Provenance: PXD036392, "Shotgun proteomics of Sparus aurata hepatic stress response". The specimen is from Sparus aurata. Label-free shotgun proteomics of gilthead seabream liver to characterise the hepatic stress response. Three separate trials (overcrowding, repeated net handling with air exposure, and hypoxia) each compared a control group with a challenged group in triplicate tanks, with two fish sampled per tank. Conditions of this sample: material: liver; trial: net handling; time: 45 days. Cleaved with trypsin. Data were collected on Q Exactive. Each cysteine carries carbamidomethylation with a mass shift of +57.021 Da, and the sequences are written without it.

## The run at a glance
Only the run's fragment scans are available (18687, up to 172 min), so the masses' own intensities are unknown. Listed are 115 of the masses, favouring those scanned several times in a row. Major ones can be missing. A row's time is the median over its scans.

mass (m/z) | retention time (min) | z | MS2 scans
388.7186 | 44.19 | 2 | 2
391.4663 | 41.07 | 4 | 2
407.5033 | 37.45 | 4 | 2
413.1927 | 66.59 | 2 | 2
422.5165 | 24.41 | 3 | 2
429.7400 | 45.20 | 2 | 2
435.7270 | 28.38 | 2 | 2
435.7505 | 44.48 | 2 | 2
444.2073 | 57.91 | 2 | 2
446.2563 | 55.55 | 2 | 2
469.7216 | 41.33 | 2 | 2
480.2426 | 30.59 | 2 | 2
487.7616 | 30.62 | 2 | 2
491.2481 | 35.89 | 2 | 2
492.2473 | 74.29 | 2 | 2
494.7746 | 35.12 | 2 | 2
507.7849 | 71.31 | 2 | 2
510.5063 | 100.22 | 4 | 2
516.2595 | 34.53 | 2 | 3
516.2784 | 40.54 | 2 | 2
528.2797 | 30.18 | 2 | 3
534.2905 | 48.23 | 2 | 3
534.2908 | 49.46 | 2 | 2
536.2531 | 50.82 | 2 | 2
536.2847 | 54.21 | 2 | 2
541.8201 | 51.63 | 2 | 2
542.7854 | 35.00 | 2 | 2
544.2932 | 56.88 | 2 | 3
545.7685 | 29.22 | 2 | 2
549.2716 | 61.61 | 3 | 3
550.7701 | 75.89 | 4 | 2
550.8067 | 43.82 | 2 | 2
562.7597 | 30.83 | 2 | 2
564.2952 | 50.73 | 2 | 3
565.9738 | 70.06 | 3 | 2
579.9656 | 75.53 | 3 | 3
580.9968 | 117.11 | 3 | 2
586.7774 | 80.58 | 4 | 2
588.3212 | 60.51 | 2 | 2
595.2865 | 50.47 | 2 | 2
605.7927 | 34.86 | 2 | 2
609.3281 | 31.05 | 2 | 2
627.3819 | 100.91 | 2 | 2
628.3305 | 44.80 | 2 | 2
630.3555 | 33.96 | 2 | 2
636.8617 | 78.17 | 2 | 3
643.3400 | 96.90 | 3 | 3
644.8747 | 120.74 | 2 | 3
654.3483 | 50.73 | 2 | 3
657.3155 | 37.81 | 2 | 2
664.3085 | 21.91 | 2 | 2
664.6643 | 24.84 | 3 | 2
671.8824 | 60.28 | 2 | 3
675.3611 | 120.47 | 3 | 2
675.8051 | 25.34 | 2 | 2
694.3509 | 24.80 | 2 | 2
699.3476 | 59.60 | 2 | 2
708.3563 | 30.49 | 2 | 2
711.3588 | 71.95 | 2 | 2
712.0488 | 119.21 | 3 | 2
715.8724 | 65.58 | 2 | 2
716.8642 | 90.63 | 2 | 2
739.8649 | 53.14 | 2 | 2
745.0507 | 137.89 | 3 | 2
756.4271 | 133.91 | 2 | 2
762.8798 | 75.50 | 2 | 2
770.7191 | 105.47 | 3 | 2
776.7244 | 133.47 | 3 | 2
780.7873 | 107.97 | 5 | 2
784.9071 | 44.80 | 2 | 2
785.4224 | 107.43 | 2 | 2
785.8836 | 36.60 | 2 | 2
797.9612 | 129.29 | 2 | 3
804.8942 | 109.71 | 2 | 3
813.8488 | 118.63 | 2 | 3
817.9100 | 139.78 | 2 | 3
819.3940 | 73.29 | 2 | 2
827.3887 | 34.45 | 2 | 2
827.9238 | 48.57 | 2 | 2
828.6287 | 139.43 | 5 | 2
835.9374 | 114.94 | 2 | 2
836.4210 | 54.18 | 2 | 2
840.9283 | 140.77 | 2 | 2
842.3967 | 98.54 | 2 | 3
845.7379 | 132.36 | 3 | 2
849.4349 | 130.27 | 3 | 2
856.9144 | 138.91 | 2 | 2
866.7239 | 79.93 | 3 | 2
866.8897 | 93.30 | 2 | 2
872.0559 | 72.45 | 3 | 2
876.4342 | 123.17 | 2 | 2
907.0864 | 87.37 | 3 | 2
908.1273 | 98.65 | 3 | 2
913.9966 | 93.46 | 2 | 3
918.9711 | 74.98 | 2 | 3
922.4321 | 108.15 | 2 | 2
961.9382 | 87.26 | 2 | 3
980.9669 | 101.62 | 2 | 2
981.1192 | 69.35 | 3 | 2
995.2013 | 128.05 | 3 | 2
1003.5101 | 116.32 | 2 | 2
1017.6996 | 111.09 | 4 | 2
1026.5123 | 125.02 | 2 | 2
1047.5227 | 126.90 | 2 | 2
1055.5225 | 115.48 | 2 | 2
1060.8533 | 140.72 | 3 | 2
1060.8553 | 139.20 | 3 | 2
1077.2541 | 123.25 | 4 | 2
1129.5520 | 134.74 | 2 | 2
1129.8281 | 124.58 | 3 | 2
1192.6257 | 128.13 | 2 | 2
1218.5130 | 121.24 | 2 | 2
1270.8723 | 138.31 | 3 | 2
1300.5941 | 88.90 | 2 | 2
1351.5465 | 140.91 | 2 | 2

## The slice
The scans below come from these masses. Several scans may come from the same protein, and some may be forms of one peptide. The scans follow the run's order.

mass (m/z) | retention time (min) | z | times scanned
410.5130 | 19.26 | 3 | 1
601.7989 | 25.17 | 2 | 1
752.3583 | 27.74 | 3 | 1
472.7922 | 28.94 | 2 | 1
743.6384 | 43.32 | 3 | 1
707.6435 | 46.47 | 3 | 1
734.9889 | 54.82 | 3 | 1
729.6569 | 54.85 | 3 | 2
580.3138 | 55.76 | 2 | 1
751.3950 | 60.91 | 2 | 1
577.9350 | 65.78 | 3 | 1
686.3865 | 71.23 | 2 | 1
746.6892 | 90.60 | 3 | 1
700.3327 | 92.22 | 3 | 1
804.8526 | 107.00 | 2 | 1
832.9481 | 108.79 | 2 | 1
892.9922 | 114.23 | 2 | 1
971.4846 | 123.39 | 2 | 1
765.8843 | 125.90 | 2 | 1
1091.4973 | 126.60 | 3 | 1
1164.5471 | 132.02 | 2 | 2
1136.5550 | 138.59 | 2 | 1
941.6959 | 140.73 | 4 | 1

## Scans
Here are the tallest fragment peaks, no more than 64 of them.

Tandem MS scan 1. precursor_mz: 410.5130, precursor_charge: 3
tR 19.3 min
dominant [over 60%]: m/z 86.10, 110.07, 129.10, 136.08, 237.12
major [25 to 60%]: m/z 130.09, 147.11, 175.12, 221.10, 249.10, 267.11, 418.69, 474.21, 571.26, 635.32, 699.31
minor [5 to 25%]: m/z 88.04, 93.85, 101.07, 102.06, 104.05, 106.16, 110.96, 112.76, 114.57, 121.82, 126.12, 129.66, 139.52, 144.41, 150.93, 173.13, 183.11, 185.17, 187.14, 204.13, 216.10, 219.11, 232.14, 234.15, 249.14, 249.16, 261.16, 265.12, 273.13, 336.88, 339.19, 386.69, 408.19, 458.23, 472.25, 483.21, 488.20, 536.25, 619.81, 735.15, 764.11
Matches: {"TYEHYNAM[Oxidation]GK": 0.99}
Fragment annotation:
y1	147.11
y2	204.13
y5	536.25
y6	699.31
y7(2+)	418.69
y8(2+)	483.21
b2	265.12
y1-H2O	129.10
y1-NH3	130.09
y5-CH4SO	472.25
y6-CH4SO	635.32
y7-CH4SO(2+)	386.69
y8-H2O(2+)	474.21
a2	237.12
immonium E	102.06
immonium M	104.05
immonium H	110.07
immonium Y	136.08

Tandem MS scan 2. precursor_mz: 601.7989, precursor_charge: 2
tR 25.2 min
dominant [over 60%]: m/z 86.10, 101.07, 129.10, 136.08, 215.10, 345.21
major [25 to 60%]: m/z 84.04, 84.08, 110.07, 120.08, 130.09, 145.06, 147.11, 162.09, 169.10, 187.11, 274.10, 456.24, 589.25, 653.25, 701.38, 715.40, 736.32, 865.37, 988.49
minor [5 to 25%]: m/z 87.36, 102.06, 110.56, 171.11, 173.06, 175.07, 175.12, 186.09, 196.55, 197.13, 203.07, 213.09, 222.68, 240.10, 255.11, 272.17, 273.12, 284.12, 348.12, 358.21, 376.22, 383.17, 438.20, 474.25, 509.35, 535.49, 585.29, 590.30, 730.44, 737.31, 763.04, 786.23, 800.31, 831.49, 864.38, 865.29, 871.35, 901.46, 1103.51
Matches: {"VDSGEIQEPTK": 0.99}
Fragment annotation:
y1	147.11
y3	345.21
y4	474.25
y6	715.40
y6(2+)	358.21
y8	901.46
y9	988.49
y10	1103.51
b2	215.10
y1-H2O	129.10
y1-NH3	130.09
y4-H2O	456.24
y5-NH3	585.29
b3-H2O	284.12
a2	187.11
internal-SGE	274.10
immonium E-H2O	84.04
immonium K-NH3	84.08
immonium L/I	86.10
immonium Q	101.07
immonium E	102.06

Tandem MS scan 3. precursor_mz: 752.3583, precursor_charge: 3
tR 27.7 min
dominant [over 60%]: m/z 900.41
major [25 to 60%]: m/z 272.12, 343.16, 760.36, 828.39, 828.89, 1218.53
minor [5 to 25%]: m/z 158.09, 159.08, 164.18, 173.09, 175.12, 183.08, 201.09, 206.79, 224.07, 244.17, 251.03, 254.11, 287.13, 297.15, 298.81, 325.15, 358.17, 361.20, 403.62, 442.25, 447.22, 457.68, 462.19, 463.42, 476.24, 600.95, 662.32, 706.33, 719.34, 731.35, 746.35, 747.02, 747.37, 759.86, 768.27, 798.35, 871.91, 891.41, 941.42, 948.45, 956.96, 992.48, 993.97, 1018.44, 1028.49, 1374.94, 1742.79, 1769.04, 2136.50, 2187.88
Matches: {"EAAALGSHGNSAVEVDRDTAER": 0.99}
Fragment annotation:
y1	175.12
y4	476.24
y6	747.37
y13(2+)	731.35
y14(2+)	759.86
y15(2+)	828.39
y16	1742.79
y16(2+)	871.91
y17(2+)	900.41
y18(2+)	956.96
y19(2+)	992.48
b2	201.09
b3	272.12
b4	343.16
y1-NH3	158.09
y2-NH3	287.13
y3-NH3	358.17
y18-NH3(2+)	948.45
b2-H2O	183.08
b3-H2O	254.11
b4-H2O	325.15
a2	173.09
prec-H2O(3+)	746.35
internal-SA	159.08
y14(2+) isotope	760.36
y15(2+) isotope	828.89

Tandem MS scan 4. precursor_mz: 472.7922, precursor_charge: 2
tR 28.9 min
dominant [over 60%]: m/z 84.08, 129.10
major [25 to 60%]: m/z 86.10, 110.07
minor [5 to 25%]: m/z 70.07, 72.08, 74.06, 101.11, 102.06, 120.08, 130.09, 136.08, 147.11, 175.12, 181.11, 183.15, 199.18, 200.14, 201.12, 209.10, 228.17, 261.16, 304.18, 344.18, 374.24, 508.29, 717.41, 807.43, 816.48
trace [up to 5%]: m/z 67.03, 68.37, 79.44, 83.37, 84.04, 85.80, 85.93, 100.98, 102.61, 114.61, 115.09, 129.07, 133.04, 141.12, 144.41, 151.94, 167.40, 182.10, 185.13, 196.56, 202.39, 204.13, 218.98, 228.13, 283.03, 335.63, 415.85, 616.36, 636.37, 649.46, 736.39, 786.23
Matches: {"KVTLELGGK": 0.95}
Fragment annotation:
y1	147.11
y2	204.13
y3	261.16
y4	374.24
y6	616.36
y7	717.41
y8	816.48
b2	228.17
y1-H2O	129.10
y1-NH3	130.09
a1	101.11
internal-LGG	228.13
internal-TLE	344.18
immonium V	72.08
immonium T	74.06
immonium E-H2O	84.04
immonium K-NH3	84.08
immonium L/I	86.10
immonium E	102.06

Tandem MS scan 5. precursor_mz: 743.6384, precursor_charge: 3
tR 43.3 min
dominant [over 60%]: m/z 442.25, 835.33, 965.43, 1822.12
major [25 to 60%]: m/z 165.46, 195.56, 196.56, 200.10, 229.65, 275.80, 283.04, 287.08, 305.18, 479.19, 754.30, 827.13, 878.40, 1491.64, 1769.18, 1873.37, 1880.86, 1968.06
Matches: {"AAGSCLYDECHSLNGCETGK": 0.90}
Fragment annotation:
y3	305.18
y8	878.40
y9	965.43
y14(2+)	835.33
b3	200.10

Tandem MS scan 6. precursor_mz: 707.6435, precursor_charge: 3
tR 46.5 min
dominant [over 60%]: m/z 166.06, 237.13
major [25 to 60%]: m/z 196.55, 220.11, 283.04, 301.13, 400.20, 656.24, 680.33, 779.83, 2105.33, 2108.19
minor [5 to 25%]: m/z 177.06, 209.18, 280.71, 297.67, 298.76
Matches: {"VHYYLCDCSDKNEVYR": 0.90}
Fragment annotation:
y5	680.33
y12(2+)	779.83
b2	237.13
b3	400.20

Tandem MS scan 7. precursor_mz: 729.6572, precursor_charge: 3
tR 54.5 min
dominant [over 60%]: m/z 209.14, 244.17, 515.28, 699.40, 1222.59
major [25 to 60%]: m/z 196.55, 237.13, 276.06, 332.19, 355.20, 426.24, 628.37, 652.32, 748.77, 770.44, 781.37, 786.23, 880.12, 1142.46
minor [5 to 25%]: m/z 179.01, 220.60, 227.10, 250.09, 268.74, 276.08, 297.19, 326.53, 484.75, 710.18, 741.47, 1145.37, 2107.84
Matches: {"KPAPEEEMDDCDAALAAEPK": 0.90}
Fragment annotation:
y2	244.17
y5	515.28
y6	628.37
y7	699.40
y8	770.44
b3	297.19
b6	652.32
b7	781.37
b10	1142.46
y3-H2O	355.20
y4-H2O	426.24
internal-PE	227.10
internal-DC	276.06

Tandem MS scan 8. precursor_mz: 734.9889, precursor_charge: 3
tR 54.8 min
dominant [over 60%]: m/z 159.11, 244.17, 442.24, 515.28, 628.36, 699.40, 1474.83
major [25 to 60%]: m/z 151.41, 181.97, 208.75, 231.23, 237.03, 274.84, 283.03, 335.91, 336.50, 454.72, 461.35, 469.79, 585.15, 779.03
Compared with scan 7, this peptide measures about 16.00 Da heavier. Recurring here: that scan's y2, y5, y6 and y7.
Matches: {"KPAPEEEM[Oxidation]DDCDAALAAEPK": 0.60}
Fragment annotation:
y2	244.17
y5	515.28
y6	628.36
y7	699.40

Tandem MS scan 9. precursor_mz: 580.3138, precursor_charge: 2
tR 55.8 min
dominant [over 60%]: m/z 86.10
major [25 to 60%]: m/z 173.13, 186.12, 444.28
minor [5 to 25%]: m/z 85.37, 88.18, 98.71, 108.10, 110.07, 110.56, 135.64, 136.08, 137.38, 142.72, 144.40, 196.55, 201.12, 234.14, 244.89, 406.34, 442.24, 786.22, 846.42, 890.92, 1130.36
Matches: {"ISLASDEPLSK": 0.90}
Fragment annotation:
y2	234.14
y4	444.28
y8	846.42
b2	201.12
a2	173.13
immonium L/I	86.10

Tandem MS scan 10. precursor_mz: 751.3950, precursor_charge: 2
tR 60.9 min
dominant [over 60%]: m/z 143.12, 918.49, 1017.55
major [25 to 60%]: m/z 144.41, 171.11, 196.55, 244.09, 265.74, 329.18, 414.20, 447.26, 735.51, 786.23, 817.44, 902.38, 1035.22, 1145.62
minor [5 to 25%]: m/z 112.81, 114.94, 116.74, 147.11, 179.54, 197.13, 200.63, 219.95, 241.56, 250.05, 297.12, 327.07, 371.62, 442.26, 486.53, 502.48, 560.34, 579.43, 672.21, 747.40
Matches: {"AVADGAVTAADLTQAK": 0.99}
Fragment annotation:
y1	147.11
y4	447.26
y5	560.34
y8	817.44
y9	918.49
y10	1017.55
y12	1145.62
b2	171.11
b5	414.20
y3-NH3	329.18
a2	143.12
internal-ADG	244.09

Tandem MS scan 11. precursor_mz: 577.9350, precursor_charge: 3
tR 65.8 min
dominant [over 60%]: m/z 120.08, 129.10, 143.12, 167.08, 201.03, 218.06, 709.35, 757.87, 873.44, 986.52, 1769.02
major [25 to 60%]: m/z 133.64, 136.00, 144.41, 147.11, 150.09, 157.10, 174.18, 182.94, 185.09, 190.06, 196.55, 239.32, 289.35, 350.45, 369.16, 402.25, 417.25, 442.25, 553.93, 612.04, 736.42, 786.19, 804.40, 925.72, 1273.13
Matches: {"GCPSLFEHWQSQQK": 0.90}
Fragment annotation:
y1	147.11
y6	804.40
y11(2+)	709.35
y12(2+)	757.87
b2	218.06
y1-H2O	129.10
a2	190.06
immonium F	120.08

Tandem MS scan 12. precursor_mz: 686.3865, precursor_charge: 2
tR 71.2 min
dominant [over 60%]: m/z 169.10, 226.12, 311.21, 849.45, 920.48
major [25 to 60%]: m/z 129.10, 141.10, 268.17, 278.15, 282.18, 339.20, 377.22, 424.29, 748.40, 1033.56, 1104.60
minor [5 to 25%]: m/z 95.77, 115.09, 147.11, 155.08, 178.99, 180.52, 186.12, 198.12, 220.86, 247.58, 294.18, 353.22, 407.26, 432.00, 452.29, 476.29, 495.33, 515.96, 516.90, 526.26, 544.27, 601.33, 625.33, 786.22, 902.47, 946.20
Matches: {"LGPALATGNTVVMK": 0.99}
Fragment annotation:
y1	147.11
y2	278.15
y3	377.22
y4	476.29
y7	748.40
y8	849.45
y9	920.48
y10	1033.56
y11	1104.60
y12(2+)	601.33
b3	268.17
b4	339.20
b5	452.29
y1-H2O	129.10
y9-H2O	902.47
a4	311.21
a5	424.29
internal-PA-CO	141.10
internal-GP	155.08
internal-PA	169.10
internal-GPA	226.12
internal-PAL	282.18
internal-PALA	353.22

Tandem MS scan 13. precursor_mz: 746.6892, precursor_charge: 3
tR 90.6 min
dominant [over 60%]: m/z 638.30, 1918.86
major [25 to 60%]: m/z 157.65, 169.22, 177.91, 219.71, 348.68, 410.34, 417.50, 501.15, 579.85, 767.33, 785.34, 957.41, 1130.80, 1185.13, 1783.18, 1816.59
Matches: {"EVANEGNALVAGGVSMTPCYAK": 0.60}
Fragment annotation:
y5	638.30
y8	957.41
b8	785.34
b8-H2O	767.33

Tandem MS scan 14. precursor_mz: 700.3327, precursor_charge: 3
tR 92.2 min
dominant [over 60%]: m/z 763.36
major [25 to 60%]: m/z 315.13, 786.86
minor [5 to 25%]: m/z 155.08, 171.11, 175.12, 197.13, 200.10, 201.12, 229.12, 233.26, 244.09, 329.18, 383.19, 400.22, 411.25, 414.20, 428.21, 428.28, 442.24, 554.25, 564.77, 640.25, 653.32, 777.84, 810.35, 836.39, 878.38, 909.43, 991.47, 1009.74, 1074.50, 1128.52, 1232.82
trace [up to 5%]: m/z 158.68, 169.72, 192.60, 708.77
Matches: {"AGADIVGINCHLDPMTCVR": 0.99}
Fragment annotation:
y1	175.12
y6	763.36
y7	878.38
y8	991.47
y9	1128.52
y9(2+)	564.77
y13(2+)	786.86
y14(2+)	836.39
b3	200.10
b4	315.13
b5	428.21
a5	400.22
internal-GI	171.11
internal-DI-CO	201.12
internal-DI	229.12
internal-GAD	244.09

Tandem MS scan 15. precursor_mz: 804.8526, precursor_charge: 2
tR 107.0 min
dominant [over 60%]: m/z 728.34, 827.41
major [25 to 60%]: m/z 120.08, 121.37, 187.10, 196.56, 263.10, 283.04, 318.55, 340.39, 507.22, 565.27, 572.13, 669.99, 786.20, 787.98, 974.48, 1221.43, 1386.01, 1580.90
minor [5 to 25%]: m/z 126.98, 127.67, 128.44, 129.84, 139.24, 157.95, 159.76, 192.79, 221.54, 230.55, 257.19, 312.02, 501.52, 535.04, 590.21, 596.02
Matches: {"FDEENFVYFQDR": 0.90}
Fragment annotation:
y4	565.27
y5	728.34
y6	827.41
y7	974.48
b2	263.10
immonium F	120.08

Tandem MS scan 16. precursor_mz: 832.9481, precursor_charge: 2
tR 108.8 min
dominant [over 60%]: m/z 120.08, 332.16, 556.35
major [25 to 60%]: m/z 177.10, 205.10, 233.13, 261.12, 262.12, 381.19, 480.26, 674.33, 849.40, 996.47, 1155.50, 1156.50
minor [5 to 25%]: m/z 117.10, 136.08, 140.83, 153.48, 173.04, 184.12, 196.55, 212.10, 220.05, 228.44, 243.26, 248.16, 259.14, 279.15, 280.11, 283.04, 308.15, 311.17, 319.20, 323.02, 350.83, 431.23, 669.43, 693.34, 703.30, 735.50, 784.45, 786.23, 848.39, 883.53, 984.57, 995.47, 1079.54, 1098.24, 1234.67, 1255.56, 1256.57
Matches: {"PYAVSYTVDIPNVVK": 0.99}
Fragment annotation:
y5	556.35
y6	669.43
y7	784.45
y8	883.53
y9	984.57
y11	1234.67
b2	261.12
b3	332.16
b4	431.23
b9	996.47
a2	233.13
internal-PNV	311.17
immonium Y	136.08

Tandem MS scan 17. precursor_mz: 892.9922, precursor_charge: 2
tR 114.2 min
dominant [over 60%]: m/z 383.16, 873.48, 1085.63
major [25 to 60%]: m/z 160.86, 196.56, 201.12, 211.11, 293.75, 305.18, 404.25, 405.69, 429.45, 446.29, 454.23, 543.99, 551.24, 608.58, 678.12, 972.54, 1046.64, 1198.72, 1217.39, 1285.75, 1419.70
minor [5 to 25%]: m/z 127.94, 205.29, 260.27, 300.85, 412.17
Matches: {"EVGDVSILVNNAGIVTGK": 0.90}
Fragment annotation:
y3	305.18
y4	404.25
y9	873.48
y10	972.54
y11	1085.63
y12	1198.72
y13	1285.75
b2-H2O	211.11
b4-H2O	383.16
a2	201.12

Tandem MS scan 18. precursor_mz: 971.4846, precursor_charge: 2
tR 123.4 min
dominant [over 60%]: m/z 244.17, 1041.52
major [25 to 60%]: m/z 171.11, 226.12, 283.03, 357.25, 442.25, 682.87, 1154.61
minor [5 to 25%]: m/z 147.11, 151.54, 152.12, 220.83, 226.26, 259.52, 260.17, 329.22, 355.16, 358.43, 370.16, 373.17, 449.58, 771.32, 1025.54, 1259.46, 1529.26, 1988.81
Matches: {"IGSVEGNMIFEGTSYLPK": 0.90}
Fragment annotation:
y1	147.11
y2	244.17
y3	357.25
y9	1041.52
y10	1154.61
b2	171.11
internal-GSVE	373.17

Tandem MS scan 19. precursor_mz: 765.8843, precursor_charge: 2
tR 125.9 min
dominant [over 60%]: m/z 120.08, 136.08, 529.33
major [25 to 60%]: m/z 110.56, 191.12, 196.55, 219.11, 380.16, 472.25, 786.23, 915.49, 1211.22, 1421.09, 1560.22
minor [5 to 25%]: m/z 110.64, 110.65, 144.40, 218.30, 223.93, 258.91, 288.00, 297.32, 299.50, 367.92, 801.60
Matches: {"AFYSFWAEPATIK": 0.90}
Fragment annotation:
y5	529.33
y8	915.49
b2	219.11
a2	191.12
immonium F	120.08
immonium Y	136.08

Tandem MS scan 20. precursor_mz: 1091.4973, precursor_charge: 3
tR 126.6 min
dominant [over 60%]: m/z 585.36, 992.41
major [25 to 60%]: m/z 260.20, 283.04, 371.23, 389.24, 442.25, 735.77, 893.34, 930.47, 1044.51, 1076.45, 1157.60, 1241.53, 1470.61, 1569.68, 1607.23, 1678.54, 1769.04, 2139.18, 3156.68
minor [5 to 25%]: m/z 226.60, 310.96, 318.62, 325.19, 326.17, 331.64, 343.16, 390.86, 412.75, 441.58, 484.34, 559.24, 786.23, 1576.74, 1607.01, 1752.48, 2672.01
Matches: {"HGFESGDYVTFTEVQGMTELNGCQPVEIK": 0.90}
Fragment annotation:
y2	260.20
y3	389.24
y5	585.36
y8	930.47
y9	1044.51
y10	1157.60
b8	893.34
b9	992.41
b13	1470.61
b14	1569.68
y3-H2O	371.23
internal-QPV	325.19
internal-PVE	326.17

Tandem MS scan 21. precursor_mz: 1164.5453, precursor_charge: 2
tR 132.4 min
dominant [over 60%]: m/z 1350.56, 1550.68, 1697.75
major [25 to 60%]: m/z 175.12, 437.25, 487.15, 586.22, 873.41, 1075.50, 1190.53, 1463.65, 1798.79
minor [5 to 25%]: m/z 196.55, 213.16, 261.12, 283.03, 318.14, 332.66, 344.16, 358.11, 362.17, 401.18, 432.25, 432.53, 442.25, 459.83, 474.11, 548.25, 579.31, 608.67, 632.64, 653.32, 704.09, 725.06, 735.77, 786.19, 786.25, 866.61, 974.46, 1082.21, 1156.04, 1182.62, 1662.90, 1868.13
Matches: {"VLGPYTFSICDTTGYTDYVR": 0.99}
Fragment annotation:
y1	175.12
y3	437.25
y5	653.32
y7	873.41
y8	974.46
y9	1075.50
y10	1190.53
y11	1350.56
y12	1463.65
y13	1550.68
y14	1697.75
y15	1798.79
b2	213.16
prec-NH3(2+)	1156.04
internal-PY	261.12
internal-GPY	318.14
internal-PYT-H2O	344.16
internal-PYT	362.17

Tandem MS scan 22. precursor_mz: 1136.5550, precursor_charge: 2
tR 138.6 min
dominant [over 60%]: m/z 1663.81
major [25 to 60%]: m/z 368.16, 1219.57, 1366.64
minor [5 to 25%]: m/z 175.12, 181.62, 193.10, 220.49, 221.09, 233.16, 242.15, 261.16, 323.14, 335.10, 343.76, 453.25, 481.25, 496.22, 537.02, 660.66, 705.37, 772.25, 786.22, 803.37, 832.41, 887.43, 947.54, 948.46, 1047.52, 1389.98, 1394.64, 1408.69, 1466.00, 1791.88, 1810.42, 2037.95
Matches: {"GYFIQPTVFGDVQDNMTIAR": 0.99}
Fragment annotation:
y1	175.12
y6	705.37
y8	948.46
y9	1047.52
y11	1219.57
y12	1366.64
y15	1663.81
y15(2+)	832.41
y16	1791.88
b2	221.09
b3	368.16
b4	481.25
y7-NH3	803.37
y16-H2O(2+)	887.43
a2	193.10
a4	453.25
internal-FI-CO	233.16
internal-IQ	242.15
internal-FI	261.16

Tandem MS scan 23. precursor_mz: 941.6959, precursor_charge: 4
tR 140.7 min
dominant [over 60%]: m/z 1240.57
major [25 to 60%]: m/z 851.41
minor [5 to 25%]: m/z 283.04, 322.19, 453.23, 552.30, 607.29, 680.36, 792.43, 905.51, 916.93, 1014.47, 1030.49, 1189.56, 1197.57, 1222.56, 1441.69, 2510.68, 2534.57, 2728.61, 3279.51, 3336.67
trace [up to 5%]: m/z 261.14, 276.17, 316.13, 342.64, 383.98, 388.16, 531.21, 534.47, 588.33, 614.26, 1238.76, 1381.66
Matches: {"AHLMVQPLGFHTPECNLGGYTSLPEYPFAMETR": 0.90}
Fragment annotation:
y2	276.17
y5	607.29
y7	851.41
y8	1014.47
y10	1240.57
b3	322.19
b4	453.23
b5	552.30
b6	680.36
b16(2+)	916.93
b19(2+)	1030.49
y10-H2O	1222.56
internal-CNL	388.16
internal-PECNL	614.26

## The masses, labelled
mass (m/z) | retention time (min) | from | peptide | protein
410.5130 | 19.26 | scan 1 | TYEHYNAM[Oxidation]GK | POR
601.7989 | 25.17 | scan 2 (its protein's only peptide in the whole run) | VDSGEIQEPTK | PYM1 (rests on one peptide)
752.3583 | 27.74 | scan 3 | EAAALGSHGNSAVEVDRDTAER | ATP6V1G1
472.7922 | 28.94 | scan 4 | KVTLELGGK | ALDH2
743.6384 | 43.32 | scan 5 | AAGSCLYDECHSLNGCETGK | macrod2
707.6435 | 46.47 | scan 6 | VHYYLCDCSDKNEVYR | SDR16C5
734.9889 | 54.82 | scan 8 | KPAPEEEM[Oxidation]DDCDAALAAEPK (uncertain) | EEF1G, if the peptide is right
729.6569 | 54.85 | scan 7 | KPAPEEEMDDCDAALAAEPK | EEF1G
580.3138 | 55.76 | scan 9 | ISLASDEPLSK | long-chain-fatty-acid--CoA ligase (A0A671VW23)
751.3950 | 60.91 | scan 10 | AVADGAVTAADLTQAK | UQCRC2
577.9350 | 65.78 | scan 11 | GCPSLFEHWQSQQK | MTTP
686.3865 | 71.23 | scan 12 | LGPALATGNTVVMK | ALDH2
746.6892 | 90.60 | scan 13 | EVANEGNALVAGGVSMTPCYAK (uncertain) | Betaine--homocysteine S-methyltransferase 1-like (A0A671UZA2), if the peptide is right
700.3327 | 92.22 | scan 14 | AGADIVGINCHLDPMTCVR | a variant or close relative of Betaine--homocysteine S-methyltransferase 1-like (A0A671UZA2)
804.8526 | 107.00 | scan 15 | FDEENFVYFQDR | long-chain-fatty-acid--CoA ligase (A0A671VW23)
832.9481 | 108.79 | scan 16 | PYAVSYTVDIPNVVK | ALDH2
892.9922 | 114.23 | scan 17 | EVGDVSILVNNAGIVTGK | SDR16C5
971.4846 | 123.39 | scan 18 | IGSVEGNMIFEGTSYLPK | apobb.1
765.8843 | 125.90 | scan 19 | AFYSFWAEPATIK | MTTP
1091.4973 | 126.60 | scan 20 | HGFESGDYVTFTEVQGMTELNGCQPVEIK | uba1
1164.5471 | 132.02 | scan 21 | VLGPYTFSICDTTGYTDYVR | uba1
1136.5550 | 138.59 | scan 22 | GYFIQPTVFGDVQDNMTIAR | ALDH2
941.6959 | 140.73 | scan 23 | AHLMVQPLGFHTPECNLGGYTSLPEYPFAMETR | a variant or close relative of Betaine--homocysteine S-methyltransferase 1-like (A0A671UZA2)

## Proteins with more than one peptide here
- Scans 4, 12, 16 and 22: 4 peptides of aldehyde dehydrogenase (NAD(+)) (ALDH2, A0A671XID6). These scans cover residues 134-148, 200-213, 285-293 and 399-418 of its 521 residues.
- Scans 6 and 17: 2 peptides of Short chain dehydrogenase/reductase family 16C, member 5a (SDR16C5, A0A671UCQ9). These scans cover residues 88-103 and 111-128 of its 306 residues.
- Scans 9 and 15: 2 peptides of long-chain-fatty-acid--CoA ligase (zgc:101540, A0A671VW23). These scans cover residues 197-207 and 469-480 of its 620 residues.
- Scans 11 and 19: 2 peptides of Microsomal triglyceride transfer protein (MTTP, A0A671WSY9). These scans cover residues 140-152 and 306-319 of its 893 residues.
- Scans 14 and 23: 2 peptides of Betaine--homocysteine S-methyltransferase 1-like (LOC115582329, A0A671UZA2) or of its close relatives. Scan 13 may belong here too.
- Scans 20 and 21: 2 peptides of E1 ubiquitin-activating enzyme (uba1, A0A671UQN0). These scans cover residues 273-321 of its 1090 residues.